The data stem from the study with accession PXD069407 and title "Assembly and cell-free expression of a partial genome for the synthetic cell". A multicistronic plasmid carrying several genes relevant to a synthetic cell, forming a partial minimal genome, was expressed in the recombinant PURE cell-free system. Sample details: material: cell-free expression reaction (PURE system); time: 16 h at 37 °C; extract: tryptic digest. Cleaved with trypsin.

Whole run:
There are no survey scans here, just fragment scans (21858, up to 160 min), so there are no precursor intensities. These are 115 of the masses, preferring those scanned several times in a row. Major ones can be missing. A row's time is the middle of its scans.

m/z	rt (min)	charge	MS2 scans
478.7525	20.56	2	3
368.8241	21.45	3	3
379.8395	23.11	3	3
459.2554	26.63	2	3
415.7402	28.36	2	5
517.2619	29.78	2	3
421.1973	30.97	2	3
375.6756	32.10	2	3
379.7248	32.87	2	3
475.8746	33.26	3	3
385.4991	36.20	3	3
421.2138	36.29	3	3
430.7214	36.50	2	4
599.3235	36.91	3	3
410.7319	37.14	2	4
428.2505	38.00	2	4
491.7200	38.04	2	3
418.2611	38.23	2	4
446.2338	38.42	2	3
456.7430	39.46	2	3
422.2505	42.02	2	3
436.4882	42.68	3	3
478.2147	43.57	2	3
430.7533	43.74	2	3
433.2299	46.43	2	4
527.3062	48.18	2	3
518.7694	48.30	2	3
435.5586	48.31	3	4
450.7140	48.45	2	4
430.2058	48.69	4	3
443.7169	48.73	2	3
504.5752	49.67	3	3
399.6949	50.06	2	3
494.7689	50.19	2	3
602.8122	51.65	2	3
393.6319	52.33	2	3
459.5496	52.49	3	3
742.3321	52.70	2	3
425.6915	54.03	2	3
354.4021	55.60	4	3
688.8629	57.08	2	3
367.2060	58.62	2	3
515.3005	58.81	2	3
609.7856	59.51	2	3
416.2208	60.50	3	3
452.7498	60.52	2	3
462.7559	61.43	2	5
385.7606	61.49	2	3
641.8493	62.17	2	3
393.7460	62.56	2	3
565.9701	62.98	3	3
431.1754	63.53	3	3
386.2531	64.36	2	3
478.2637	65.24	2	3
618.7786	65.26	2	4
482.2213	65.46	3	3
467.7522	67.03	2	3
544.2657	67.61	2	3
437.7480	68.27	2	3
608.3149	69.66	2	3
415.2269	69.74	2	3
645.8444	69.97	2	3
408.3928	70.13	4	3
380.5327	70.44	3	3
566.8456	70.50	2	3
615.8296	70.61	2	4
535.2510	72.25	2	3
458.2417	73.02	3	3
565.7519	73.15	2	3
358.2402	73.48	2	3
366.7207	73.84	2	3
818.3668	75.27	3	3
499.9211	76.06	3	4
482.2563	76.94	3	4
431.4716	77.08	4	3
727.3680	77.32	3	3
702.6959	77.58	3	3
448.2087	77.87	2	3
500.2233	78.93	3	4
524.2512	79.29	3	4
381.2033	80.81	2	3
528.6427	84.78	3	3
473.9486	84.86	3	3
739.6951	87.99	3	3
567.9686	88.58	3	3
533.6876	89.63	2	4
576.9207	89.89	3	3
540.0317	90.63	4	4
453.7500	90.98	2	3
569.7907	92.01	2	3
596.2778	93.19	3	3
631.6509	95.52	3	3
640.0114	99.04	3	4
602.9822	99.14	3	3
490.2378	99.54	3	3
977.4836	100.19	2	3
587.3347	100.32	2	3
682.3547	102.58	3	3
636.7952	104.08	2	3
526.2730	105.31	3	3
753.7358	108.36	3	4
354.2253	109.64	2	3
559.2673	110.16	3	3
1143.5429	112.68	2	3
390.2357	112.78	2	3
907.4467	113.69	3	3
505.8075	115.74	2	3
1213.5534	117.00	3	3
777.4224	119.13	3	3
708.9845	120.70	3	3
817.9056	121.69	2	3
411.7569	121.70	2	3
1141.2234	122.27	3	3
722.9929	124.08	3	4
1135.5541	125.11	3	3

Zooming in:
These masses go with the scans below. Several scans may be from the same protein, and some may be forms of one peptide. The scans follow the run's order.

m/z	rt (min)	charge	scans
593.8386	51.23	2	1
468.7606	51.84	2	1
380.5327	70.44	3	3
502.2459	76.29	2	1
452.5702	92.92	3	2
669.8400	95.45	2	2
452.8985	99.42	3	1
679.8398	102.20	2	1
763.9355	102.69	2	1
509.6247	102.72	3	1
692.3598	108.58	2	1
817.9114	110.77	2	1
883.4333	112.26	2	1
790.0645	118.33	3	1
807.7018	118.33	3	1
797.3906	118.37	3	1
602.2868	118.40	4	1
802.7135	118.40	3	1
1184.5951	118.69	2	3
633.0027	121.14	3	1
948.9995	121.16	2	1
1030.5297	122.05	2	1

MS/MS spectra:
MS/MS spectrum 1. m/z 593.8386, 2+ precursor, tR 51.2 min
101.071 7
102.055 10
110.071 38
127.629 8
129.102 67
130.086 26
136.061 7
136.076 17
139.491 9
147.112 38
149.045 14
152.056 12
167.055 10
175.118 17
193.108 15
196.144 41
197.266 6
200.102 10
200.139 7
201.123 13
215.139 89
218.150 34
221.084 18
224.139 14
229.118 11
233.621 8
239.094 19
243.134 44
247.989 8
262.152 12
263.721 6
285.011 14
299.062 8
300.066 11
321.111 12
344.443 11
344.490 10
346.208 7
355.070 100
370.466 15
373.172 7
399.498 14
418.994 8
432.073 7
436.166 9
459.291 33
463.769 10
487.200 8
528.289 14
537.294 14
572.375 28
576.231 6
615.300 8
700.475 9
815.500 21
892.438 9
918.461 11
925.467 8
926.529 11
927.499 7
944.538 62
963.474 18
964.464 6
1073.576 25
Putative peptide: IEEDKILQAK
ID confidence: 99%
Peak labels:
101.071 7 imm Q
102.055 10 imm E
110.071 38 unknown
127.629 8 unknown
129.102 67 y1-H2O
130.086 26 y1-NH3
136.061 7 unknown
136.076 17 unknown
139.491 9 unknown
147.112 38 y1
149.045 14 unknown
152.056 12 unknown
167.055 10 unknown
175.118 17 unknown
193.108 15 unknown
196.144 41 unknown
197.266 6 unknown
200.102 10 int QA
200.139 7 y2-H2O
201.123 13 y2-NH3
215.139 89 a2
218.150 34 y2
221.084 18 unknown
224.139 14 unknown
229.118 11 unknown
233.621 8 unknown
239.094 19 unknown
243.134 44 b2
247.989 8 unknown
262.152 12 unknown
263.721 6 unknown
285.011 14 unknown
299.062 8 unknown
300.066 11 unknown
321.111 12 unknown
344.443 11 unknown
344.490 10 unknown
346.208 7 y3
355.070 100 unknown
370.466 15 unknown
373.172 7 int EDK
399.498 14 unknown
418.994 8 unknown
432.073 7 unknown
436.166 9 unknown
459.291 33 y4
463.769 10 y8-H2O^2
487.200 8 b4
528.289 14 y9-H2O^2
537.294 14 y9^2
572.375 28 y5
576.231 6 unknown
615.300 8 b5
700.475 9 y6
815.500 21 y7
892.438 9 unknown
918.461 11 unknown
925.467 8 unknown
926.529 11 y8-H2O
927.499 7 y8-NH3
944.538 62 y8
963.474 18 unknown
964.464 6 unknown
1073.576 25 y9

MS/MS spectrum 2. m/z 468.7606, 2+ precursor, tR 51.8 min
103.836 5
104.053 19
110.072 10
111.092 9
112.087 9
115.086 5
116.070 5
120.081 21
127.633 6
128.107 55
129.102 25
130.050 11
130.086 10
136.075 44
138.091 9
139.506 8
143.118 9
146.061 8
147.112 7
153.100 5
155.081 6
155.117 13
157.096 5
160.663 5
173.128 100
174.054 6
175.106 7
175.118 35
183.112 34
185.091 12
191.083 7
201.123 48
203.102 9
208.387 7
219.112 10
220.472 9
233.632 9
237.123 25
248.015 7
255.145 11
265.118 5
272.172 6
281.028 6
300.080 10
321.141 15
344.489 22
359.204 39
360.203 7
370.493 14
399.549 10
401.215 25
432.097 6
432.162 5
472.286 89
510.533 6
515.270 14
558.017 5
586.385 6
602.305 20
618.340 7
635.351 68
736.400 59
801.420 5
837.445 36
Putative peptide: VTTYLSPR
ID confidence: 99%
Peak labels:
103.836 5 unknown
104.053 19 unknown
110.072 10 unknown
111.092 9 unknown
112.087 9 imm R-NH3
115.086 5 unknown
116.070 5 unknown
120.081 21 unknown
127.633 6 unknown
128.107 55 unknown
129.102 25 unknown
130.050 11 unknown
130.086 10 unknown
136.075 44 imm Y
138.091 9 unknown
139.506 8 unknown
143.118 9 unknown
146.061 8 unknown
147.112 7 unknown
153.100 5 unknown
155.081 6 unknown
155.117 13 unknown
157.096 5 int SP-CO
160.663 5 unknown
173.128 100 a2
174.054 6 unknown
175.106 7 int TT-CO
175.118 35 y1
183.112 34 b2-H2O
185.091 12 int SP
191.083 7 unknown
201.123 48 b2
203.102 9 int TT
208.387 7 unknown
219.112 10 unknown
220.472 9 unknown
233.632 9 unknown
237.123 25 int TY-CO
248.015 7 unknown
255.145 11 y2-NH3
265.118 5 int TY
272.172 6 y2
281.028 6 unknown
300.080 10 unknown
321.141 15 unknown
344.489 22 unknown
359.204 39 y3
360.203 7 unknown
370.493 14 unknown
399.549 10 unknown
401.215 25 unknown
432.097 6 unknown
432.162 5 unknown
472.286 89 y4
510.533 6 unknown
515.270 14 unknown
558.017 5 unknown
586.385 6 unknown
602.305 20 unknown
618.340 7 unknown
635.351 68 y5
736.400 59 y6
801.420 5 unknown
837.445 36 y7

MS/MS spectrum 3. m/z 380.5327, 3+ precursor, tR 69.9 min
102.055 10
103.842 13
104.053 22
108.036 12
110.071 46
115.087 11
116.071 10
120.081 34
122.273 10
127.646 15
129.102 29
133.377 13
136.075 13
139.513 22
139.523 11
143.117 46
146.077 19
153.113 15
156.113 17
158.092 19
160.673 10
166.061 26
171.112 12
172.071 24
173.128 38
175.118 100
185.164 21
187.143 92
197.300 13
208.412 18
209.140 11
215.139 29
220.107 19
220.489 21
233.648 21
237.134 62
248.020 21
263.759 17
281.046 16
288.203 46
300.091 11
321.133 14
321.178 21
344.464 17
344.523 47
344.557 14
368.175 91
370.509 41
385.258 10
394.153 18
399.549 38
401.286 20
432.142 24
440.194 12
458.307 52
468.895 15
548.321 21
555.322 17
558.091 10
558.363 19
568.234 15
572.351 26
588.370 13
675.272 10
Putative peptide: VHMPCNGILR
ID confidence: 99%
Peak labels:
102.055 10 unknown
103.842 13 unknown
104.053 22 imm M
108.036 12 unknown
110.071 46 imm H
115.087 11 unknown
116.071 10 unknown
120.081 34 unknown
122.273 10 unknown
127.646 15 unknown
129.102 29 unknown
133.377 13 unknown
136.075 13 unknown
139.513 22 unknown
139.523 11 unknown
143.117 46 unknown
146.077 19 unknown
153.113 15 unknown
156.113 17 unknown
158.092 19 y1-NH3
160.673 10 unknown
166.061 26 unknown
171.112 12 unknown
172.071 24 unknown
173.128 38 unknown
175.118 100 y1
185.164 21 unknown
187.143 92 unknown
197.300 13 unknown
208.412 18 unknown
209.140 11 a2
215.139 29 unknown
220.107 19 unknown
220.489 21 unknown
233.648 21 unknown
237.134 62 b2
248.020 21 unknown
263.759 17 unknown
281.046 16 unknown
288.203 46 y2
300.091 11 unknown
321.133 14 unknown
321.178 21 unknown
344.464 17 unknown
344.523 47 unknown
344.557 14 unknown
368.175 91 b3
370.509 41 unknown
385.258 10 unknown
394.153 18 unknown
399.549 38 unknown
401.286 20 y3
432.142 24 unknown
440.194 12 unknown
458.307 52 y4
468.895 15 unknown
548.321 21 unknown
555.322 17 y5-NH3
558.091 10 unknown
558.363 19 unknown
568.234 15 b5
572.351 26 y5
588.370 13 unknown
675.272 10 unknown

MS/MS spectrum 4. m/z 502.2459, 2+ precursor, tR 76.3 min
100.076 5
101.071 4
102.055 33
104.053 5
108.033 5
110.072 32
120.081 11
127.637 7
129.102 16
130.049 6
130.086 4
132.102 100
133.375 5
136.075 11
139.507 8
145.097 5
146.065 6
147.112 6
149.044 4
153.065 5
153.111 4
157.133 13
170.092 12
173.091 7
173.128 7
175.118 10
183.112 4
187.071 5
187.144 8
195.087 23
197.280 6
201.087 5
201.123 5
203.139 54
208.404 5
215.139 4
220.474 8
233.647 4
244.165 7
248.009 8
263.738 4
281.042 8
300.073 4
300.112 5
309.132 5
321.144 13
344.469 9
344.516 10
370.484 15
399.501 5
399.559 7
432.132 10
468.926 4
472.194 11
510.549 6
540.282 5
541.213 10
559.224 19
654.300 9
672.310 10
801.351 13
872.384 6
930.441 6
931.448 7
Putative peptide: GHNYSLEAL
ID confidence: 99%
Peak labels:
100.076 5 unknown
101.071 4 unknown
102.055 33 imm E
104.053 5 unknown
108.033 5 unknown
110.072 32 imm H
120.081 11 unknown
127.637 7 unknown
129.102 16 unknown
130.049 6 unknown
130.086 4 unknown
132.102 100 y1
133.375 5 unknown
136.075 11 imm Y
139.507 8 unknown
145.097 5 unknown
146.065 6 unknown
147.112 6 unknown
149.044 4 unknown
153.065 5 unknown
153.111 4 unknown
157.133 13 unknown
170.092 12 unknown
173.091 7 int EA-CO
173.128 7 int SL-CO
175.118 10 unknown
183.112 4 int SL-H2O
187.071 5 unknown
187.144 8 unknown
195.087 23 b2
197.280 6 unknown
201.087 5 int EA
201.123 5 int SL
203.139 54 y2
208.404 5 unknown
215.139 4 unknown
220.474 8 unknown
233.647 4 unknown
244.165 7 unknown
248.009 8 unknown
263.738 4 unknown
281.042 8 unknown
300.073 4 unknown
300.112 5 unknown
309.132 5 b3
321.144 13 unknown
344.469 9 unknown
344.516 10 unknown
370.484 15 unknown
399.501 5 unknown
399.559 7 unknown
432.132 10 unknown
468.926 4 unknown
472.194 11 b4
510.549 6 unknown
540.282 5 unknown
541.213 10 b5-H2O
559.224 19 b5
654.300 9 b6-H2O
672.310 10 b6
801.351 13 b7
872.384 6 b8
930.441 6 unknown
931.448 7 unknown

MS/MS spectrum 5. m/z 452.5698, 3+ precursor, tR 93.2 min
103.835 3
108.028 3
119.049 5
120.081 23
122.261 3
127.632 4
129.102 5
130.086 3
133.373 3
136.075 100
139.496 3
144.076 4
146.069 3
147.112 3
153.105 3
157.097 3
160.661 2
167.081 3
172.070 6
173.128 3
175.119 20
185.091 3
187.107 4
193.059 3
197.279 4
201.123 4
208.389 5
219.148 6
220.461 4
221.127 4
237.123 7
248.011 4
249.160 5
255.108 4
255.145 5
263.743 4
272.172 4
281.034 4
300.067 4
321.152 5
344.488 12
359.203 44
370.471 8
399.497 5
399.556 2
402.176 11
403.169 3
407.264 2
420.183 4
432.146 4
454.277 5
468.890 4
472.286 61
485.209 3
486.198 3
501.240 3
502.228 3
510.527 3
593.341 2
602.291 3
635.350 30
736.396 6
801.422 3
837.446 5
Relative to scan 2, the neutral mass is about 419.18 Da heavier. The peaks in common include scan 2's y1, y2, y3, y4, y5, y6 and y7.
Putative peptide: NGTFVTTYLSPR
ID confidence: 99%
Peak labels:
103.835 3 unknown
108.028 3 unknown
119.049 5 unknown
120.081 23 imm F
122.261 3 unknown
127.632 4 unknown
129.102 5 unknown
130.086 3 unknown
133.373 3 unknown
136.075 100 imm Y
139.496 3 unknown
144.076 4 a2
146.069 3 unknown
147.112 3 unknown
153.105 3 unknown
157.097 3 int SP-CO
160.661 2 unknown
167.081 3 int SP-H2O
172.070 6 b2
173.128 3 int VT-CO
175.119 20 y1
185.091 3 int SP
187.107 4 unknown
193.059 3 unknown
197.279 4 unknown
201.123 4 int VT
208.389 5 unknown
219.148 6 unknown
220.461 4 unknown
221.127 4 unknown
237.123 7 unknown
248.011 4 unknown
249.160 5 unknown
255.108 4 b3-H2O
255.145 5 y2-NH3
263.743 4 unknown
272.172 4 y2
281.034 4 unknown
300.067 4 unknown
321.152 5 unknown
344.488 12 unknown
359.203 44 y3
370.471 8 unknown
399.497 5 unknown
399.556 2 unknown
402.176 11 b4-H2O
403.169 3 unknown
407.264 2 unknown
420.183 4 b4
432.146 4 unknown
454.277 5 y4-H2O
468.890 4 unknown
472.286 61 y4
485.209 3 unknown
486.198 3 unknown
501.240 3 b5-H2O
502.228 3 b5-NH3
510.527 3 unknown
593.341 2 unknown
602.291 3 b6-H2O
635.350 30 y5
736.396 6 y6
801.422 3 unknown
837.446 5 y7

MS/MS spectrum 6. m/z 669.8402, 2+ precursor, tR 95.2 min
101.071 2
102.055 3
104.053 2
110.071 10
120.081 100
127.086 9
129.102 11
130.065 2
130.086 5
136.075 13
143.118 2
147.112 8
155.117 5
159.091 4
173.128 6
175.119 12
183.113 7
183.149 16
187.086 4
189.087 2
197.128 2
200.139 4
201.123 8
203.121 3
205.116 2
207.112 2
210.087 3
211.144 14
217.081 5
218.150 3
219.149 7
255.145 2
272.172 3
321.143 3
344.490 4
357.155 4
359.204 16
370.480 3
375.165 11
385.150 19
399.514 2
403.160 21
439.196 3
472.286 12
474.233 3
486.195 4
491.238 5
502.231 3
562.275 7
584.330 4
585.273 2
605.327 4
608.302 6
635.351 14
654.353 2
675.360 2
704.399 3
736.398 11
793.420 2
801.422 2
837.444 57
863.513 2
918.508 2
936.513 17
Relative to scan 5, the neutral mass is about 17.02 Da lighter. Recurring here: that scan's y1, y2, y3, y4, y5, y6 and y7. Moved by the same mass: scan 5's b4 to 403.160.
Putative peptide: N[-17.0265]GTFVTTYLSPR
ID confidence: 70%
Runners-up: anything else, probability 30%
Peak labels:
101.071 2 unknown
102.055 3 unknown
104.053 2 unknown
110.071 10 unknown
120.081 100 imm F
127.086 9 unknown
129.102 11 unknown
130.065 2 unknown
130.086 5 unknown
136.075 13 imm Y
143.118 2 unknown
147.112 8 unknown
155.117 5 unknown
159.091 4 unknown
173.128 6 int VT-CO
175.119 12 y1
183.113 7 int VT-H2O
183.149 16 unknown
187.086 4 unknown
189.087 2 unknown
197.128 2 unknown
200.139 4 unknown
201.123 8 int VT
203.121 3 unknown
205.116 2 unknown
207.112 2 unknown
210.087 3 unknown
211.144 14 unknown
217.081 5 unknown
218.150 3 unknown
219.149 7 unknown
255.145 2 y2-NH3
272.172 3 y2
321.143 3 unknown
344.490 4 unknown
357.155 4 unknown
359.204 16 y3
370.480 3 unknown
375.165 11 a4
385.150 19 b4-H2O
399.514 2 unknown
403.160 21 b4
439.196 3 unknown
472.286 12 y4
474.233 3 a5
486.195 4 unknown
491.238 5 unknown
502.231 3 b5
562.275 7 unknown
584.330 4 unknown
585.273 2 b6-H2O
605.327 4 unknown
608.302 6 unknown
635.351 14 y5
654.353 2 unknown
675.360 2 unknown
704.399 3 unknown
736.398 11 y6
793.420 2 unknown
801.422 2 unknown
837.444 57 y7
863.513 2 unknown
918.508 2 y8-H2O
936.513 17 y8

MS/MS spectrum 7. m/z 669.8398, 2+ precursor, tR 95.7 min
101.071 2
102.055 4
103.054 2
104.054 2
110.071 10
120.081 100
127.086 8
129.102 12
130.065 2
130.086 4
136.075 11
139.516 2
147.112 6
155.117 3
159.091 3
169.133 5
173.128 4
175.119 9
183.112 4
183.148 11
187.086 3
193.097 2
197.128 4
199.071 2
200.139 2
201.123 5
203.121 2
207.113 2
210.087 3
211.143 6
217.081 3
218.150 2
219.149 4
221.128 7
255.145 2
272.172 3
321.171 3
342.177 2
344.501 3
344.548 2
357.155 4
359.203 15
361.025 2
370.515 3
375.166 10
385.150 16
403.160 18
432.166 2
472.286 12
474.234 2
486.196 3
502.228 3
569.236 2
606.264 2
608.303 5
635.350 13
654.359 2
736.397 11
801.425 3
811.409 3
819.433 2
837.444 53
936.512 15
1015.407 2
Against scan 5, the neutral mass is about 17.02 Da lighter. Recurring here: scan 5's y1, y2, y3, y4, y5, y6 and y7. Moved by the same mass: scan 5's b4 to 403.160.
Putative peptide: N[-17.0265]GTFVTTYLSPR
ID confidence: 70%
Runners-up: anything else, probability 30%
Peak labels:
101.071 2 unknown
102.055 4 unknown
103.054 2 unknown
104.054 2 unknown
110.071 10 unknown
120.081 100 imm F
127.086 8 unknown
129.102 12 unknown
130.065 2 unknown
130.086 4 unknown
136.075 11 imm Y
139.516 2 unknown
147.112 6 unknown
155.117 3 unknown
159.091 3 unknown
169.133 5 unknown
173.128 4 int VT-CO
175.119 9 y1
183.112 4 int VT-H2O
183.148 11 unknown
187.086 3 unknown
193.097 2 unknown
197.128 4 unknown
199.071 2 unknown
200.139 2 unknown
201.123 5 int VT
203.121 2 unknown
207.113 2 unknown
210.087 3 unknown
211.143 6 unknown
217.081 3 unknown
218.150 2 unknown
219.149 4 unknown
221.128 7 unknown
255.145 2 y2-NH3
272.172 3 y2
321.171 3 unknown
342.177 2 y3-NH3
344.501 3 unknown
344.548 2 unknown
357.155 4 unknown
359.203 15 y3
361.025 2 unknown
370.515 3 unknown
375.166 10 a4
385.150 16 b4-H2O
403.160 18 b4
432.166 2 unknown
472.286 12 y4
474.234 2 a5
486.196 3 unknown
502.228 3 b5
569.236 2 unknown
606.264 2 unknown
608.303 5 unknown
635.350 13 y5
654.359 2 unknown
736.397 11 y6
801.425 3 unknown
811.409 3 unknown
819.433 2 y7-H2O
837.444 53 y7
936.512 15 y8
1015.407 2 unknown

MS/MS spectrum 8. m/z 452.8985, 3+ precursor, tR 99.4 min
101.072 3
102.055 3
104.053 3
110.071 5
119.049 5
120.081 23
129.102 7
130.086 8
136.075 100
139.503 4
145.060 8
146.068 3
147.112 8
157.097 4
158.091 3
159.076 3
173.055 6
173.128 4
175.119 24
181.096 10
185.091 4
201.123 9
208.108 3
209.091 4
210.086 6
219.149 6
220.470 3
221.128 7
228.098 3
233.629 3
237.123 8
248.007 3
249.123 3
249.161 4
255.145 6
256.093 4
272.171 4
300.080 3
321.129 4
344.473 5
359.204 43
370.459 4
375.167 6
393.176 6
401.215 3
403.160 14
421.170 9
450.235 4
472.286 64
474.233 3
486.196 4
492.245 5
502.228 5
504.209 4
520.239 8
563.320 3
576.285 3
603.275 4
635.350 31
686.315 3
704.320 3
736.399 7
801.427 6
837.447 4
Against scan 5, the neutral mass is about 0.99 Da heavier. The peaks in common include scan 5's y1, y2, y3, y4, y5, y6 and y7. Shifted by that mass: scan 5's b2 to 173.055, b4 to 421.170.
Putative peptide: N[+0.9840]GTFVTTYLSPR
ID confidence: 99%
Peak labels:
101.072 3 unknown
102.055 3 unknown
104.053 3 unknown
110.071 5 unknown
119.049 5 unknown
120.081 23 imm F
129.102 7 unknown
130.086 8 unknown
136.075 100 imm Y
139.503 4 unknown
145.060 8 a2
146.068 3 unknown
147.112 8 unknown
157.097 4 int SP-CO
158.091 3 y1-NH3
159.076 3 int GT
173.055 6 b2
173.128 4 int VT-CO
175.119 24 y1
181.096 10 unknown
185.091 4 int SP
201.123 9 int VT
208.108 3 unknown
209.091 4 unknown
210.086 6 unknown
219.149 6 unknown
220.470 3 unknown
221.128 7 int TF-CO
228.098 3 unknown
233.629 3 unknown
237.123 8 unknown
248.007 3 unknown
249.123 3 int TF
249.161 4 unknown
255.145 6 y2-NH3
256.093 4 b3-H2O
272.171 4 y2
300.080 3 unknown
321.129 4 unknown
344.473 5 unknown
359.204 43 y3
370.459 4 unknown
375.167 6 unknown
393.176 6 a4
401.215 3 unknown
403.160 14 b4-H2O
421.170 9 b4
450.235 4 unknown
472.286 64 y4
474.233 3 unknown
486.196 4 unknown
492.245 5 a5
502.228 5 b5-H2O
504.209 4 unknown
520.239 8 b5
563.320 3 unknown
576.285 3 unknown
603.275 4 b6-H2O
635.350 31 y5
686.315 3 unknown
704.320 3 b7-H2O
736.399 7 y6
801.427 6 unknown
837.447 4 y7

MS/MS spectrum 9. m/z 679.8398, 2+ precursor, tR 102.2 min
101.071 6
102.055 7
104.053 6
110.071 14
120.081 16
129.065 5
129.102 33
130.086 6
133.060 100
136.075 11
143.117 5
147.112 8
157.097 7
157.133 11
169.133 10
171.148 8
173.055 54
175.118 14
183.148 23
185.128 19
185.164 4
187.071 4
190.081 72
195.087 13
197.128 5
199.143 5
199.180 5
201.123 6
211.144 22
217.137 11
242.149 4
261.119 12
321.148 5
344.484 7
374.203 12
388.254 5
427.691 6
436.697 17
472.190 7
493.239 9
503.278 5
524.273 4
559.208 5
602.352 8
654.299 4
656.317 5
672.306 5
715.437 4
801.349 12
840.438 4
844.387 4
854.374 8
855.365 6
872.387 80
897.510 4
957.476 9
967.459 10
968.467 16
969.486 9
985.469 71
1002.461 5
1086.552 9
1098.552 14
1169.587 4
Relative to scan 4, the neutral mass is about 355.19 Da heavier. Recurring here: scan 4's b2, b4, b6, b7 and b8.
Putative peptide: GHNYSLEALLAGN
ID confidence: 99%
Peak labels:
101.071 6 int AG-CO
102.055 7 imm E
104.053 6 unknown
110.071 14 imm H
120.081 16 unknown
129.065 5 int AG
129.102 33 unknown
130.086 6 unknown
133.060 100 y1
136.075 11 imm Y
143.117 5 unknown
147.112 8 unknown
157.097 7 unknown
157.133 11 int AL-CO
169.133 10 unknown
171.148 8 unknown
173.055 54 y2-NH3
175.118 14 unknown
183.148 23 unknown
185.128 19 int AL
185.164 4 unknown
187.071 4 unknown
190.081 72 y2
195.087 13 b2
197.128 5 unknown
199.143 5 unknown
199.180 5 unknown
201.123 6 int SL
211.144 22 unknown
217.137 11 unknown
242.149 4 int LAG
261.119 12 y3
321.148 5 unknown
344.484 7 unknown
374.203 12 y4
388.254 5 unknown
427.691 6 b8-H2O^2
436.697 17 b8^2
472.190 7 b4
493.239 9 b9^2
503.278 5 unknown
524.273 4 unknown
559.208 5 unknown
602.352 8 unknown
654.299 4 b6-H2O
656.317 5 unknown
672.306 5 b6
715.437 4 unknown
801.349 12 b7
840.438 4 unknown
844.387 4 a8
854.374 8 b8-H2O
855.365 6 b8-NH3
872.387 80 b8
897.510 4 unknown
957.476 9 a9
967.459 10 b9-H2O
968.467 16 unknown
969.486 9 unknown
985.469 71 b9
1002.461 5 unknown
1086.552 9 unknown
1098.552 14 b10
1169.587 4 b11

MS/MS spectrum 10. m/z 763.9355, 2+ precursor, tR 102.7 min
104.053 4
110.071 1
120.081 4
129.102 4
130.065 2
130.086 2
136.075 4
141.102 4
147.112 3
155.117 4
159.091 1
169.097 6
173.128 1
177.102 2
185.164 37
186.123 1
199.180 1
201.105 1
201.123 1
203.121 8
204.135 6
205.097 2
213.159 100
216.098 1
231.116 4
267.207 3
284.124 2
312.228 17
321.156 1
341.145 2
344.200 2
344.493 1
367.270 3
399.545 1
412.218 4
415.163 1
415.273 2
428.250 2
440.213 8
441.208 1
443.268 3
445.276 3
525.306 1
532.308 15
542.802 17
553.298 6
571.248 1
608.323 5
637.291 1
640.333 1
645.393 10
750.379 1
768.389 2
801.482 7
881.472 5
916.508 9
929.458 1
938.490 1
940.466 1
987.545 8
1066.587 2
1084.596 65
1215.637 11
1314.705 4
Putative peptide: VLVMPADGVISQLGK
ID confidence: 99%
Peak labels:
104.053 4 imm M
110.071 1 unknown
120.081 4 unknown
129.102 4 y1-H2O
130.065 2 unknown
130.086 2 y1-NH3
136.075 4 unknown
141.102 4 int PA-CO
147.112 3 y1
155.117 4 unknown
159.091 1 unknown
169.097 6 int PA
173.128 1 int IS-CO
177.102 2 unknown
185.164 37 a2
186.123 1 y2-H2O
199.180 1 unknown
201.105 1 unknown
201.123 1 int IS
203.121 8 int VM-CO
204.135 6 y2
205.097 2 unknown
213.159 100 b2
216.098 1 int SQ
231.116 4 int VM
267.207 3 unknown
284.124 2 int PAD
312.228 17 b3
321.156 1 unknown
341.145 2 int PADG
344.200 2 int LVM
344.493 1 unknown
367.270 3 unknown
399.545 1 unknown
412.218 4 unknown
415.163 1 int MPAD
415.273 2 a4
428.250 2 y4-NH3
440.213 8 int PADGV
441.208 1 unknown
443.268 3 b4
445.276 3 y4
525.306 1 unknown
532.308 15 y5
542.802 17 y11^2
553.298 6 int PADGVI
571.248 1 unknown
608.323 5 y12^2
637.291 1 unknown
640.333 1 unknown
645.393 10 y6
750.379 1 unknown
768.389 2 unknown
801.482 7 y8
881.472 5 unknown
916.508 9 y9
929.458 1 unknown
938.490 1 unknown
940.466 1 unknown
987.545 8 y10
1066.587 2 y11-H2O
1084.596 65 y11
1215.637 11 y12
1314.705 4 y13

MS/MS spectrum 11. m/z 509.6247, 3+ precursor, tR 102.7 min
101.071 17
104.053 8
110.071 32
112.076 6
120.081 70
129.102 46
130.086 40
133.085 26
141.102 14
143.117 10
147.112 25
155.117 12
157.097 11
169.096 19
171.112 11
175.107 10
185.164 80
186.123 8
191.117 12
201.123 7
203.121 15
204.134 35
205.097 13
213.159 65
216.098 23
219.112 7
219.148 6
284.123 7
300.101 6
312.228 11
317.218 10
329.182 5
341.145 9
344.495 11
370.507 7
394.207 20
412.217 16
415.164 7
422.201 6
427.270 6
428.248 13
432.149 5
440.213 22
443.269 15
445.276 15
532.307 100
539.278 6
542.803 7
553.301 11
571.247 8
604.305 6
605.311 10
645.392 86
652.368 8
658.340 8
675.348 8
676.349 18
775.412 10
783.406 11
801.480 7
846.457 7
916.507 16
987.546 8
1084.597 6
The same neutral mass as scan 10, in a different charge state and at about the same time. Shared peaks include that scan's y4, y5, y6, y8, y9, y10, y11 and y11^2.
Putative peptide: VLVMPADGVISQLGK
ID confidence: 99%
Peak labels:
101.071 17 imm Q
104.053 8 imm M
110.071 32 unknown
112.076 6 unknown
120.081 70 unknown
129.102 46 y1-H2O
130.086 40 y1-NH3
133.085 26 unknown
141.102 14 int PA-CO
143.117 10 int LG-CO
147.112 25 y1
155.117 12 unknown
157.097 11 int GV
169.096 19 int PA
171.112 11 int LG
175.107 10 unknown
185.164 80 a2
186.123 8 y2-H2O
191.117 12 unknown
201.123 7 int IS
203.121 15 unknown
204.134 35 y2
205.097 13 unknown
213.159 65 b2
216.098 23 int SQ
219.112 7 unknown
219.148 6 unknown
284.123 7 int PAD
300.101 6 unknown
312.228 11 b3
317.218 10 y3
329.182 5 int ISQ
341.145 9 int PADG
344.495 11 unknown
370.507 7 unknown
394.207 20 unknown
412.217 16 unknown
415.164 7 int MPAD
422.201 6 unknown
427.270 6 unknown
428.248 13 y4-NH3
432.149 5 unknown
440.213 22 int PADGV
443.269 15 b4
445.276 15 y4
532.307 100 y5
539.278 6 unknown
542.803 7 y11^2
553.301 11 int PADGVI
571.247 8 unknown
604.305 6 unknown
605.311 10 unknown
645.392 86 y6
652.368 8 unknown
658.340 8 unknown
675.348 8 unknown
676.349 18 unknown
775.412 10 unknown
783.406 11 b8
801.480 7 y8
846.457 7 unknown
916.507 16 y9
987.546 8 y10
1084.597 6 y11

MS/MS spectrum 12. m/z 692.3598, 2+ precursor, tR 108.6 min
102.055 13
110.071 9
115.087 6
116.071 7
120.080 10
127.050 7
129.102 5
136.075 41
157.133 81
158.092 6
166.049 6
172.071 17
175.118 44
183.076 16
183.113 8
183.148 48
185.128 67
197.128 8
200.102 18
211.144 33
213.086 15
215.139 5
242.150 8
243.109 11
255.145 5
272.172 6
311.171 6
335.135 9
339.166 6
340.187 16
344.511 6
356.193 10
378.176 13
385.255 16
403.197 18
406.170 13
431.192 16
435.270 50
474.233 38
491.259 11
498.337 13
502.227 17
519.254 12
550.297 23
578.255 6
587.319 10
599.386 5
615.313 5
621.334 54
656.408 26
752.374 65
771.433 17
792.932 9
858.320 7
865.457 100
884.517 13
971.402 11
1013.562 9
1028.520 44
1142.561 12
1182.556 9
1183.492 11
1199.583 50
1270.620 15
Putative peptide: LAGNYLMADLFR
ID confidence: 99%
Peak labels:
102.055 13 unknown
110.071 9 unknown
115.087 6 unknown
116.071 7 unknown
120.080 10 imm F
127.050 7 unknown
129.102 5 unknown
136.075 41 imm Y
157.133 81 a2
158.092 6 y1-NH3
166.049 6 unknown
172.071 17 int GN
175.118 44 y1
183.076 16 unknown
183.113 8 unknown
183.148 48 unknown
185.128 67 b2
197.128 8 unknown
200.102 18 unknown
211.144 33 unknown
213.086 15 unknown
215.139 5 unknown
242.150 8 b3
243.109 11 int AGN
255.145 5 unknown
272.172 6 unknown
311.171 6 unknown
335.135 9 int GNY
339.166 6 b4-NH3
340.187 16 unknown
344.511 6 unknown
356.193 10 b4
378.176 13 unknown
385.255 16 unknown
403.197 18 unknown
406.170 13 int AGNY
431.192 16 int LMAD
435.270 50 y3
474.233 38 unknown
491.259 11 a5
498.337 13 unknown
502.227 17 b5-NH3
519.254 12 b5
550.297 23 y4
578.255 6 unknown
587.319 10 unknown
599.386 5 unknown
615.313 5 b6-NH3
621.334 54 y5
656.408 26 unknown
752.374 65 y6
771.433 17 unknown
792.932 9 unknown
858.320 7 unknown
865.457 100 y7
884.517 13 unknown
971.402 11 unknown
1013.562 9 unknown
1028.520 44 y8
1142.561 12 y9
1182.556 9 y10-NH3
1183.492 11 unknown
1199.583 50 y10
1270.620 15 y11

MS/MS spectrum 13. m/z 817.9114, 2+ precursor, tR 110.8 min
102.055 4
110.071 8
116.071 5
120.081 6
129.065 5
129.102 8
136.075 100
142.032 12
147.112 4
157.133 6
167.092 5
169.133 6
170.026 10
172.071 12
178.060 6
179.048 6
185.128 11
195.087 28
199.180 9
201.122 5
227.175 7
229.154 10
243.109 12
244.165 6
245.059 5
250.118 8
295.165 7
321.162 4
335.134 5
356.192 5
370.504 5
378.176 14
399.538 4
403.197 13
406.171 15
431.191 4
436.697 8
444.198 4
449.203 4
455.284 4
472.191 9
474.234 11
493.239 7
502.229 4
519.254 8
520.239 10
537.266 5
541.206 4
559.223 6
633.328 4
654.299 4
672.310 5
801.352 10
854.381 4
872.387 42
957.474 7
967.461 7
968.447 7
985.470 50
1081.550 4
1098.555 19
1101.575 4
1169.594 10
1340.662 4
Compared with scan 9, the neutral mass is about 276.14 Da heavier. Shared peaks include scan 9's b6, b7, b8, b8^2, b9, b9^2, b10 and b11. Moved by the same mass: that scan's y3 to 537.266 (y5 here).
Putative peptide: GHNYSLEALLAGNYL
ID confidence: 99%
Peak labels:
102.055 4 imm E
110.071 8 imm H
116.071 5 unknown
120.081 6 unknown
129.065 5 int AG
129.102 8 unknown
136.075 100 imm Y
142.032 12 unknown
147.112 4 unknown
157.133 6 int AL-CO
167.092 5 a2
169.133 6 unknown
170.026 10 unknown
172.071 12 int GN
178.060 6 unknown
179.048 6 unknown
185.128 11 int AL
195.087 28 b2
199.180 9 int LL-CO
201.122 5 int SL
227.175 7 int LL
229.154 10 unknown
243.109 12 int AGN
244.165 6 unknown
245.059 5 unknown
250.118 8 unknown
295.165 7 y2
321.162 4 unknown
335.134 5 int GNY
356.192 5 int LAGN
370.504 5 unknown
378.176 14 unknown
399.538 4 unknown
403.197 13 unknown
406.171 15 int AGNY
431.191 4 unknown
436.697 8 b8^2
444.198 4 a4
449.203 4 y4-NH3
455.284 4 unknown
472.191 9 b4
474.234 11 unknown
493.239 7 b9^2
502.229 4 unknown
519.254 8 unknown
520.239 10 y5-NH3
537.266 5 y5
541.206 4 unknown
559.223 6 b5
633.328 4 y6-NH3
654.299 4 b6-H2O
672.310 5 b6
801.352 10 b7
854.381 4 b8-H2O
872.387 42 b8
957.474 7 a9
967.461 7 b9-H2O
968.447 7 b9-NH3
985.470 50 b9
1081.550 4 unknown
1098.555 19 b10
1101.575 4 unknown
1169.594 10 b11
1340.662 4 b13

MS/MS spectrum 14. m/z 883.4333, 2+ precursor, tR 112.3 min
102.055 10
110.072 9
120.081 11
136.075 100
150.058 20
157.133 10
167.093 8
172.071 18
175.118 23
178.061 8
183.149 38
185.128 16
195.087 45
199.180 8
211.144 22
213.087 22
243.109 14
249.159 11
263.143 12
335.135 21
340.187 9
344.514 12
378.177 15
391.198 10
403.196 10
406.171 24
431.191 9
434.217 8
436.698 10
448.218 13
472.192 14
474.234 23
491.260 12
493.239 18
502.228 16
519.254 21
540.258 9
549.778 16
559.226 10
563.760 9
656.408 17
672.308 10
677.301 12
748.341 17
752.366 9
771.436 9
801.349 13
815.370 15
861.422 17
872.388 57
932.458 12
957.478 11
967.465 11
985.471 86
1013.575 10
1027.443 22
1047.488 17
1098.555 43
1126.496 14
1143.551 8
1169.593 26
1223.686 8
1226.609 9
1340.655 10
Compared with scan 13, the neutral mass is about 131.04 Da heavier. Shared peaks include that scan's b7, b8, b8^2, b9, b9^2, b10, b11 and b13.
Putative peptide: GHNYSLEALLAGNYLM
ID confidence: 99%
Peak labels:
102.055 10 imm E
110.072 9 imm H
120.081 11 unknown
136.075 100 imm Y
150.058 20 y1
157.133 10 int AL-CO
167.093 8 a2
172.071 18 int GN
175.118 23 unknown
178.061 8 unknown
183.149 38 unknown
185.128 16 int AL
195.087 45 b2
199.180 8 unknown
211.144 22 unknown
213.087 22 unknown
243.109 14 int AGN
249.159 11 unknown
263.143 12 y2
335.135 21 int GNY
340.187 9 unknown
344.514 12 unknown
378.177 15 unknown
391.198 10 int NYL
403.196 10 unknown
406.171 24 int AGNY
431.191 9 unknown
434.217 8 unknown
436.698 10 b8^2
448.218 13 int GNYL
472.192 14 b4
474.234 23 unknown
491.260 12 unknown
493.239 18 b9^2
502.228 16 unknown
519.254 21 unknown
540.258 9 unknown
549.778 16 b10^2
559.226 10 b5
563.760 9 unknown
656.408 17 unknown
672.308 10 b6
677.301 12 unknown
748.341 17 unknown
752.366 9 b14^2
771.436 9 unknown
801.349 13 b7
815.370 15 unknown
861.422 17 unknown
872.388 57 b8
932.458 12 unknown
957.478 11 a9
967.465 11 b9-H2O
985.471 86 b9
1013.575 10 unknown
1027.443 22 unknown
1047.488 17 unknown
1098.555 43 b10
1126.496 14 unknown
1143.551 8 unknown
1169.593 26 b11
1223.686 8 unknown
1226.609 9 b12
1340.655 10 b13

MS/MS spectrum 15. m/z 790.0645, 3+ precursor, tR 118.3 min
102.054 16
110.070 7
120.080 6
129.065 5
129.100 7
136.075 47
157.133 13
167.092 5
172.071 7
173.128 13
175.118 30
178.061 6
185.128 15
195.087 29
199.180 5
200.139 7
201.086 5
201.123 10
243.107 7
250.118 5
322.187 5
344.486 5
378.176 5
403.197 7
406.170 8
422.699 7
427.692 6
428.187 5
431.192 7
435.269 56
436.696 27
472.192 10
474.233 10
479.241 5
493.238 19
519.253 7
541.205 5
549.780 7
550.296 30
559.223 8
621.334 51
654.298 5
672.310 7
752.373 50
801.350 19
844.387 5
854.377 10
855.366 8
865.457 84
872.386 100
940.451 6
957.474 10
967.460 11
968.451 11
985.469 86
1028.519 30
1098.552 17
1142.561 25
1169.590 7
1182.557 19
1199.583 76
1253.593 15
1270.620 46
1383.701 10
Against scan 14, the neutral mass is about 602.32 Da heavier. Shared peaks include that scan's b7, b8, b8^2, b9, b9^2, b10, b10^2 and b11. Shifted by that mass: that scan's y1 to 752.373 (y6 here), y2 to 865.457 (y7 here).
Putative peptide: GHNYSLEALLAGNYLMADLFR
ID confidence: 99%
Peak labels:
102.054 16 imm E
110.070 7 imm H
120.080 6 imm F
129.065 5 int AG
129.100 7 unknown
136.075 47 imm Y
157.133 13 int AL-CO
167.092 5 a2
172.071 7 int GN
173.128 13 int SL-CO
175.118 30 y1
178.061 6 unknown
185.128 15 int AL
195.087 29 b2
199.180 5 unknown
200.139 7 unknown
201.086 5 int EA
201.123 10 int SL
243.107 7 int AGN
250.118 5 unknown
322.187 5 y2
344.486 5 unknown
378.176 5 unknown
403.197 7 unknown
406.170 8 int AGNY
422.699 7 unknown
427.692 6 b8-H2O^2
428.187 5 b8-NH3^2
431.192 7 int LMAD
435.269 56 y3
436.696 27 b8^2
472.192 10 b4
474.233 10 unknown
479.241 5 unknown
493.238 19 b9^2
519.253 7 unknown
541.205 5 unknown
549.780 7 b10^2
550.296 30 y4
559.223 8 b5
621.334 51 y5
654.298 5 b6-H2O
672.310 7 b6
752.373 50 y6
801.350 19 b7
844.387 5 a8
854.377 10 b8-H2O
855.366 8 b8-NH3
865.457 84 y7
872.386 100 b8
940.451 6 unknown
957.474 10 a9
967.460 11 b18^2
968.451 11 b9-NH3
985.469 86 b9
1028.519 30 y8
1098.552 17 b10
1142.561 25 y9
1169.590 7 b11
1182.557 19 y10-NH3
1199.583 76 y10
1253.593 15 y11-NH3
1270.620 46 y11
1383.701 10 y12

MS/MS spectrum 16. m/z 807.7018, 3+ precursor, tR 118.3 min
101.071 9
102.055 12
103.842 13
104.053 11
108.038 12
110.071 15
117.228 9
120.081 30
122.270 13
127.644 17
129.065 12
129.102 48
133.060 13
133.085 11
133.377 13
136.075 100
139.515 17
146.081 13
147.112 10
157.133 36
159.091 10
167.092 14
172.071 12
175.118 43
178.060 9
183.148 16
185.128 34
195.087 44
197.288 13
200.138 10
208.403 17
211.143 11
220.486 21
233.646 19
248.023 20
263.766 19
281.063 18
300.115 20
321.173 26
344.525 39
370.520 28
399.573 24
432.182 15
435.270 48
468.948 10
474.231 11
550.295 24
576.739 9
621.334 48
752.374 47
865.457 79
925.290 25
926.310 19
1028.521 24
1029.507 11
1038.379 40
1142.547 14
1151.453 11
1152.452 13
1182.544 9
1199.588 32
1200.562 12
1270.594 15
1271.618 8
Relative to scan 15, the neutral mass is about 52.91 Da heavier. Recurring here: scan 15's y3, y4, y5, y6, y7, y8, y9 and y10. Shifted by that mass: scan 15's b8 to 925.290, b9 to 1038.379, b10 to 1151.453.
Putative peptide: GHNYSLEALLAGNYLMADLFR with an iron(III) ion in place of three protons (+52.911 Da) (unlocalised)
ID confidence: 90%
Peak labels:
101.071 9 int AG-CO
102.055 12 unknown
103.842 13 unknown
104.053 11 imm M
108.038 12 unknown
110.071 15 imm H
117.228 9 unknown
120.081 30 imm F
122.270 13 unknown
127.644 17 unknown
129.065 12 int AG
129.102 48 unknown
133.060 13 unknown
133.085 11 unknown
133.377 13 unknown
136.075 100 imm Y
139.515 17 unknown
146.081 13 unknown
147.112 10 unknown
157.133 36 int AL-CO
159.091 10 unknown
167.092 14 a2
172.071 12 int GN
175.118 43 y1
178.060 9 unknown
183.148 16 unknown
185.128 34 int AL
195.087 44 b2
197.288 13 unknown
200.138 10 unknown
208.403 17 unknown
211.143 11 unknown
220.486 21 unknown
233.646 19 unknown
248.023 20 unknown
263.766 19 unknown
281.063 18 unknown
300.115 20 unknown
321.173 26 unknown
344.525 39 unknown
370.520 28 unknown
399.573 24 unknown
432.182 15 unknown
435.270 48 y3
468.948 10 unknown
474.231 11 unknown
550.295 24 y4
576.739 9 unknown
621.334 48 y5
752.374 47 y6
865.457 79 y7
925.290 25 b8
926.310 19 unknown
1028.521 24 y8
1029.507 11 unknown
1038.379 40 b9
1142.547 14 y9
1151.453 11 b10
1152.452 13 b10 M+1
1182.544 9 y20^2
1199.588 32 y10
1200.562 12 unknown
1270.594 15 unknown
1271.618 8 unknown

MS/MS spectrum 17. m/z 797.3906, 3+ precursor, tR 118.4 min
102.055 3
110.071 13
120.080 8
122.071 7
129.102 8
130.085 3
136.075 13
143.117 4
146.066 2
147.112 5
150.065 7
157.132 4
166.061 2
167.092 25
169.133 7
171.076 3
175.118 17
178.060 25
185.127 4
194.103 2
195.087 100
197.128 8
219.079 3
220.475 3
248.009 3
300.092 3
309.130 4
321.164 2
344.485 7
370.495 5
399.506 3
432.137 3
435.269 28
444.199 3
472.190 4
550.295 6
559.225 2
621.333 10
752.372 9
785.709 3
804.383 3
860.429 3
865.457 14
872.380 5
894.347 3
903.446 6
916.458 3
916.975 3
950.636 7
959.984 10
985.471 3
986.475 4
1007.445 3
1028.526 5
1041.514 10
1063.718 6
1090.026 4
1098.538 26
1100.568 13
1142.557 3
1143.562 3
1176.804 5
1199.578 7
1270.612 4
Relative to scan 15, this peptide measures about 21.98 Da heavier. Shared peaks include that scan's y4, y5, y6, y7, y8, y9, y10 and y11. Moved by the same mass: that scan's b9 to 1007.445.
Putative peptide: GHNYSLEALLAGNYLMADLFR + a sodium ion in place of a proton (+21.982 Da) (site open)
ID confidence: 90%
Peak labels:
102.055 3 unknown
110.071 13 imm H
120.080 8 imm F
122.071 7 unknown
129.102 8 unknown
130.085 3 unknown
136.075 13 imm Y
143.117 4 unknown
146.066 2 b3-H2O^2
147.112 5 unknown
150.065 7 unknown
157.132 4 int AL-CO
166.061 2 unknown
167.092 25 a2
169.133 7 unknown
171.076 3 unknown
175.118 17 y1
178.060 25 unknown
185.127 4 int AL
194.103 2 unknown
195.087 100 b2
197.128 8 unknown
219.079 3 unknown
220.475 3 unknown
248.009 3 unknown
300.092 3 unknown
309.130 4 b3
321.164 2 unknown
344.485 7 unknown
370.495 5 unknown
399.506 3 unknown
432.137 3 unknown
435.269 28 y3
444.199 3 a4
472.190 4 b4
550.295 6 y4
559.225 2 b5
621.333 10 y5
752.372 9 y6
785.709 3 unknown
804.383 3 unknown
860.429 3 unknown
865.457 14 y7
872.380 5 unknown
894.347 3 unknown
903.446 6 unknown
916.458 3 y16^2
916.975 3 unknown
950.636 7 unknown
959.984 10 y17^2
985.471 3 unknown
986.475 4 unknown
1007.445 3 b9
1028.526 5 y8
1041.514 10 y18^2
1063.718 6 unknown
1090.026 4 y19-NH3^2
1098.538 26 y19^2
1100.568 13 unknown
1142.557 3 y9
1143.562 3 y9 M+1
1176.804 5 unknown
1199.578 7 y10
1270.612 4 y11

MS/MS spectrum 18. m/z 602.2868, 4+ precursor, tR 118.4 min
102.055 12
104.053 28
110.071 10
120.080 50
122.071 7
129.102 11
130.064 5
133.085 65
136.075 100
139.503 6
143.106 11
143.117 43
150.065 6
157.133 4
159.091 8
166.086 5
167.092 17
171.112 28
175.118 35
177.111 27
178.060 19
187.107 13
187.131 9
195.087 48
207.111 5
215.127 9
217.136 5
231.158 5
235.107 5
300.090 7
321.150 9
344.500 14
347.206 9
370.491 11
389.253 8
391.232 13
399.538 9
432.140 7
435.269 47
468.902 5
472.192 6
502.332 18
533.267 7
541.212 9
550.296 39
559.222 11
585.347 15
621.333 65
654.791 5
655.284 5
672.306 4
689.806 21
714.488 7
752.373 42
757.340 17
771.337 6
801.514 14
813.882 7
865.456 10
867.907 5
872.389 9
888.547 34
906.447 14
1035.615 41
Putative peptide: none found

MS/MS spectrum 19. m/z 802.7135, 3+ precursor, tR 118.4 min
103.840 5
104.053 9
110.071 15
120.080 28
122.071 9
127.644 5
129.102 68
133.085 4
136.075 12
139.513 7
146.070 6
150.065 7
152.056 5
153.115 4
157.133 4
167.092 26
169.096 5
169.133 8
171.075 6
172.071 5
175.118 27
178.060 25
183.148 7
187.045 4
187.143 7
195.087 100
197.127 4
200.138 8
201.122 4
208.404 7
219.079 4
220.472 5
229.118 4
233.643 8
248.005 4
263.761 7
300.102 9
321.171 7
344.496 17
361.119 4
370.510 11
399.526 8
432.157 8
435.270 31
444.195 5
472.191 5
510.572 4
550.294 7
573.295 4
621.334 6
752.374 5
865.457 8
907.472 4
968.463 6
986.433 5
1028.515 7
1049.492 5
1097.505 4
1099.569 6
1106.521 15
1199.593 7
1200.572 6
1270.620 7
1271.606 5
Compared with scan 15, this peptide measures about 37.95 Da heavier. Recurring here: scan 15's y3, y4, y5, y6, y7, y8, y10 and y11. Moved by the same mass, divided by the ion's charge: scan 15's b18^2 to 986.433.
Putative peptide: GHNYSLEALLAGNYLMADLFR with a calcium ion in place of two protons (+37.947 Da) (unlocalised)
ID confidence: 90%
Peak labels:
103.840 5 unknown
104.053 9 imm M
110.071 15 imm H
120.080 28 imm F
122.071 9 unknown
127.644 5 unknown
129.102 68 unknown
133.085 4 unknown
136.075 12 imm Y
139.513 7 unknown
146.070 6 unknown
150.065 7 unknown
152.056 5 unknown
153.115 4 unknown
157.133 4 unknown
167.092 26 a2
169.096 5 unknown
169.133 8 unknown
171.075 6 unknown
172.071 5 int GN
175.118 27 y1
178.060 25 unknown
183.148 7 unknown
187.045 4 unknown
187.143 7 unknown
195.087 100 b2
197.127 4 unknown
200.138 8 unknown
201.122 4 int SL
208.404 7 unknown
219.079 4 unknown
220.472 5 unknown
229.118 4 int DL
233.643 8 unknown
248.005 4 unknown
263.761 7 unknown
300.102 9 unknown
321.171 7 unknown
344.496 17 unknown
361.119 4 unknown
370.510 11 unknown
399.526 8 unknown
432.157 8 unknown
435.270 31 y3
444.195 5 a4
472.191 5 b4
510.572 4 unknown
550.294 7 y4
573.295 4 unknown
621.334 6 y5
752.374 5 y6
865.457 8 y7
907.472 4 unknown
968.463 6 unknown
986.433 5 b18^2
1028.515 7 y8
1049.492 5 y18^2
1097.505 4 y19-H2O^2
1099.569 6 unknown
1106.521 15 y19^2
1199.593 7 y10
1200.572 6 unknown
1270.620 7 y11
1271.606 5 unknown

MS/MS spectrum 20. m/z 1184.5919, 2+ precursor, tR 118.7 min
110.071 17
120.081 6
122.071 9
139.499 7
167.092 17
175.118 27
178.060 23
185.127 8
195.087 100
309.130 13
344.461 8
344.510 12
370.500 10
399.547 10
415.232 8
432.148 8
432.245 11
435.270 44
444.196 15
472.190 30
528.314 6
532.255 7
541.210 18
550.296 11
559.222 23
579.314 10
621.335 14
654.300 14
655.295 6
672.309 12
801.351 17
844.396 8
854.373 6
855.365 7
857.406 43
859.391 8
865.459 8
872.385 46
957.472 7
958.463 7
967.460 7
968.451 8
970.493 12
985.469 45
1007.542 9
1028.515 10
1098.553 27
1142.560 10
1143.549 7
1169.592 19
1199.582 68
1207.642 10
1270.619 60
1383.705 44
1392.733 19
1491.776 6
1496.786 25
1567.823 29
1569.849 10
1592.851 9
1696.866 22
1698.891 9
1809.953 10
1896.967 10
The same neutral mass as scan 15, in a different charge state and at about the same time. Recurring here: that scan's y4, y5, y7, y8, y9, y10, y11 and y12.
Putative peptide: GHNYSLEALLAGNYLMADLFR
ID confidence: 99%
Peak labels:
110.071 17 imm H
120.081 6 imm F
122.071 9 unknown
139.499 7 unknown
167.092 17 a2
175.118 27 y1
178.060 23 unknown
185.127 8 unknown
195.087 100 b2
309.130 13 b3
344.461 8 unknown
344.510 12 unknown
370.500 10 unknown
399.547 10 unknown
415.232 8 unknown
432.148 8 unknown
432.245 11 unknown
435.270 44 y3
444.196 15 a4
472.190 30 b4
528.314 6 unknown
532.255 7 unknown
541.210 18 b5-H2O
550.296 11 y4
559.222 23 b5
579.314 10 unknown
621.335 14 y5
654.300 14 b6-H2O
655.295 6 unknown
672.309 12 b6
801.351 17 b7
844.396 8 a8
854.373 6 b8-H2O
855.365 7 b8-NH3
857.406 43 unknown
859.391 8 unknown
865.459 8 y7
872.385 46 b8
957.472 7 a9
958.463 7 unknown
967.460 7 b18^2
968.451 8 b9-NH3
970.493 12 unknown
985.469 45 b9
1007.542 9 unknown
1028.515 10 y8
1098.553 27 b10
1142.560 10 y9
1143.549 7 unknown
1169.592 19 b11
1199.582 68 y10
1207.642 10 unknown
1270.619 60 y11
1383.705 44 y12
1392.733 19 unknown
1491.776 6 unknown
1496.786 25 y13
1567.823 29 y14
1569.849 10 unknown
1592.851 9 unknown
1696.866 22 y15
1698.891 9 unknown
1809.953 10 y16
1896.967 10 y17
Apparently also in the isolation window: LAEGEEFTVGQSISVELFADVK [z=2] - b2 185.127, y4 432.245, y5 579.314, y9 1007.542, y13 1392.733, y15 1592.851

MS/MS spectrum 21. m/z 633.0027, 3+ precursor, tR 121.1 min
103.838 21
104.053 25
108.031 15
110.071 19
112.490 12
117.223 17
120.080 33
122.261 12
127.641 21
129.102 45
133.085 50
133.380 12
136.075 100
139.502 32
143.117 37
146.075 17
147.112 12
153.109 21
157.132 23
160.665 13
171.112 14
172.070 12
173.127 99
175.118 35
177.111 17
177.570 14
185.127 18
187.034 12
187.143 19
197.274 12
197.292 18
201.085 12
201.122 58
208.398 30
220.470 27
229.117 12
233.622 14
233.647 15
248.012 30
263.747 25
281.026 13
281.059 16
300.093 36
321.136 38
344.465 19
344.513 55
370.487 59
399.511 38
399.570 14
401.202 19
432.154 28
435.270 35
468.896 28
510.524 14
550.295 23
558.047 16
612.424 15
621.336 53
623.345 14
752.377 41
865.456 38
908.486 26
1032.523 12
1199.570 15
Against scan 20, the neutral mass is about 471.18 Da lighter. Shared peaks include that scan's y1, y3, y4, y5, y7 and y10. Shifted by that mass: scan 20's b6 to 201.122 (b2 here), b8 to 401.202 (b4 here).
Putative peptide: SLEALLAGNYLMADLFR
ID confidence: 99%
Peak labels:
103.838 21 unknown
104.053 25 imm M
108.031 15 unknown
110.071 19 unknown
112.490 12 unknown
117.223 17 unknown
120.080 33 imm F
122.261 12 unknown
127.641 21 unknown
129.102 45 unknown
133.085 50 unknown
133.380 12 unknown
136.075 100 imm Y
139.502 32 unknown
143.117 37 unknown
146.075 17 unknown
147.112 12 unknown
153.109 21 unknown
157.132 23 unknown
160.665 13 unknown
171.112 14 unknown
172.070 12 unknown
173.127 99 a2
175.118 35 y1
177.111 17 unknown
177.570 14 unknown
185.127 18 unknown
187.034 12 unknown
187.143 19 unknown
197.274 12 unknown
197.292 18 unknown
201.085 12 unknown
201.122 58 b2
208.398 30 unknown
220.470 27 unknown
229.117 12 unknown
233.622 14 unknown
233.647 15 unknown
248.012 30 unknown
263.747 25 unknown
281.026 13 unknown
281.059 16 unknown
300.093 36 unknown
321.136 38 unknown
344.465 19 unknown
344.513 55 unknown
370.487 59 unknown
399.511 38 unknown
399.570 14 unknown
401.202 19 b4
432.154 28 unknown
435.270 35 y3
468.896 28 unknown
510.524 14 unknown
550.295 23 y4
558.047 16 unknown
612.424 15 unknown
621.336 53 y5
623.345 14 unknown
752.377 41 y6
865.456 38 y7
908.486 26 unknown
1032.523 12 b10
1199.570 15 y10

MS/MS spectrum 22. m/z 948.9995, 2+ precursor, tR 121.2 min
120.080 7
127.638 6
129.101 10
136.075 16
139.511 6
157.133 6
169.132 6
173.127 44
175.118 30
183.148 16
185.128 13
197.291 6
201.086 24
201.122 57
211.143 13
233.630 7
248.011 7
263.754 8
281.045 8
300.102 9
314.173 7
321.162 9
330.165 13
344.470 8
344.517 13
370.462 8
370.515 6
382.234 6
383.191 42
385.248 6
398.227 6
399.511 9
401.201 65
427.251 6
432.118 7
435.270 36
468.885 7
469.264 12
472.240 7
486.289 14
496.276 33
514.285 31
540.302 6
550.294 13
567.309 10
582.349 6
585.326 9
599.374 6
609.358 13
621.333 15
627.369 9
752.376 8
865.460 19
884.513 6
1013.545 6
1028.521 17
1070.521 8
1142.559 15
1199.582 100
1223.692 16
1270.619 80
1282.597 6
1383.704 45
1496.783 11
Same neutral mass as scan 21, in a different charge state and at about the same time. The peaks in common include scan 21's b4, y1, y3, y4, y5, y6, y7 and y10.
Putative peptide: SLEALLAGNYLMADLFR
ID confidence: 99%
Peak labels:
120.080 7 imm F
127.638 6 unknown
129.101 10 unknown
136.075 16 imm Y
139.511 6 unknown
157.133 6 int AL-CO
169.132 6 unknown
173.127 44 a2
175.118 30 y1
183.148 16 unknown
185.128 13 int AL
197.291 6 unknown
201.086 24 int EA
201.122 57 b2
211.143 13 unknown
233.630 7 unknown
248.011 7 unknown
263.754 8 unknown
281.045 8 unknown
300.102 9 unknown
314.173 7 unknown
321.162 9 unknown
330.165 13 b3
344.470 8 unknown
344.517 13 unknown
370.462 8 unknown
370.515 6 unknown
382.234 6 unknown
383.191 42 b4-H2O
385.248 6 unknown
398.227 6 unknown
399.511 9 unknown
401.201 65 b4
427.251 6 int LEAL
432.118 7 unknown
435.270 36 y3
468.885 7 unknown
469.264 12 unknown
472.240 7 unknown
486.289 14 a5
496.276 33 b5-H2O
514.285 31 b5
540.302 6 unknown
550.294 13 y4
567.309 10 unknown
582.349 6 unknown
585.326 9 unknown
599.374 6 a6
609.358 13 b6-H2O
621.333 15 y5
627.369 9 b6
752.376 8 y6
865.460 19 y7
884.513 6 unknown
1013.545 6 unknown
1028.521 17 y8
1070.521 8 unknown
1142.559 15 y9
1199.582 100 y10
1223.692 16 unknown
1270.619 80 y11
1282.597 6 unknown
1383.704 45 y12
1496.783 11 y13

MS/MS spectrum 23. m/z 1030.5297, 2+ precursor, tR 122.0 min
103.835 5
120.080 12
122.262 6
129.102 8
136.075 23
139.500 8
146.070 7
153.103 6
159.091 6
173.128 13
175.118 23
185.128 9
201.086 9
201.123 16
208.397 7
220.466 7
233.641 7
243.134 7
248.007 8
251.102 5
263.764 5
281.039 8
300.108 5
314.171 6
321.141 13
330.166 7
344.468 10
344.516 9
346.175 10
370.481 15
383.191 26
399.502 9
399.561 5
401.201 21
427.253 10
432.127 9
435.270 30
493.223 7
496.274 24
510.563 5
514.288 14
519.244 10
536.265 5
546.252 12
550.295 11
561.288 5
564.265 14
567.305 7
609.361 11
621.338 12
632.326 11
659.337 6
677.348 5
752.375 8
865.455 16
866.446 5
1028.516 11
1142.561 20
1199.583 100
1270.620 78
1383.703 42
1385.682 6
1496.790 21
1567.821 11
Compared with scan 21, this peptide measures about 163.06 Da heavier. Shared peaks include that scan's y1, y3, y4, y5, y6, y7 and y10. Moved by the same mass: scan 21's b4 to 564.265 (b5 here).
Putative peptide: YSLEALLAGNYLMADLFR
ID confidence: 99%
Peak labels:
103.835 5 unknown
120.080 12 imm F
122.262 6 unknown
129.102 8 unknown
136.075 23 imm Y
139.500 8 unknown
146.070 7 unknown
153.103 6 unknown
159.091 6 unknown
173.128 13 int SL-CO
175.118 23 y1
185.128 9 int AL
201.086 9 int EA
201.123 16 int SL
208.397 7 unknown
220.466 7 unknown
233.641 7 unknown
243.134 7 int LE
248.007 8 unknown
251.102 5 b2
263.764 5 unknown
281.039 8 unknown
300.108 5 unknown
314.171 6 int LEA
321.141 13 unknown
330.166 7 int SLE
344.468 10 unknown
344.516 9 unknown
346.175 10 b3-H2O
370.481 15 unknown
383.191 26 unknown
399.502 9 unknown
399.561 5 unknown
401.201 21 int SLEA
427.253 10 int LEAL
432.127 9 unknown
435.270 30 y3
493.223 7 b4
496.274 24 unknown
510.563 5 unknown
514.288 14 unknown
519.244 10 unknown
536.265 5 unknown
546.252 12 b5-H2O
550.295 11 y4
561.288 5 unknown
564.265 14 b5
567.305 7 unknown
609.361 11 unknown
621.338 12 y5
632.326 11 unknown
659.337 6 b6-H2O
677.348 5 b6
752.375 8 y6
865.455 16 y7
866.446 5 unknown
1028.516 11 y8
1142.561 20 y9
1199.583 100 y10
1270.620 78 y11
1383.703 42 y12
1385.682 6 unknown
1496.790 21 y13
1567.821 11 y14

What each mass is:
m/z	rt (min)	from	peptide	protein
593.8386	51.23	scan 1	IEEDKILQAK	psd
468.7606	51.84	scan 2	VTTYLSPR	psd
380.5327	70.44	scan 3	VHMPCNGILR	psd
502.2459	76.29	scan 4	GHNYSLEAL	psd
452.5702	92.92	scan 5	NGTFVTTYLSPR	psd
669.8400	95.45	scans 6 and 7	N[-17.0265]GTFVTTYLSPR (uncertain)	psd, if the peptide is right
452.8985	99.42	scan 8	N[+0.9840]GTFVTTYLSPR	psd
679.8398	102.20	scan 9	GHNYSLEALLAGN	psd
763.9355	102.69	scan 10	VLVMPADGVISQLGK	psd
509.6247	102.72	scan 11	VLVMPADGVISQLGK	psd
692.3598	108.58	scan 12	LAGNYLMADLFR	psd
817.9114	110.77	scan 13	GHNYSLEALLAGNYL	psd
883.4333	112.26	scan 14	GHNYSLEALLAGNYLM	psd
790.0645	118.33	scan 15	GHNYSLEALLAGNYLMADLFR	psd
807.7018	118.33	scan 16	GHNYSLEALLAGNYLMADLFR, carrying an iron(III) ion in place of three protons (+52.911 Da) at an undetermined site	psd
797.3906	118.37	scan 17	GHNYSLEALLAGNYLMADLFR with a sodium ion in place of a proton (+21.982 Da); the site is not settled	psd
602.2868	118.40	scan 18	unknown	-
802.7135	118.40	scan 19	GHNYSLEALLAGNYLMADLFR with a calcium ion in place of two protons (+37.947 Da); the site is not settled	psd
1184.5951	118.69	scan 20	GHNYSLEALLAGNYLMADLFR	psd
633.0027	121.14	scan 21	SLEALLAGNYLMADLFR	psd
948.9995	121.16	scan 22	SLEALLAGNYLMADLFR	psd
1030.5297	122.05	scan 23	YSLEALLAGNYLMADLFR	psd

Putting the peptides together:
- Scans 1, 2, 3, 4, 5, 8, 9, 10, 11, 12, 13, 14, 15, 16, 17, 19, 20, 21, 22 and 23: 13 peptides of Phosphatidylserine decarboxylase proenzyme (psd, P0A8K3, Escherichia coli). These scans cover residues 84-141 and 146-155 of its 322 residues. Scans 6 and 7 may belong here too.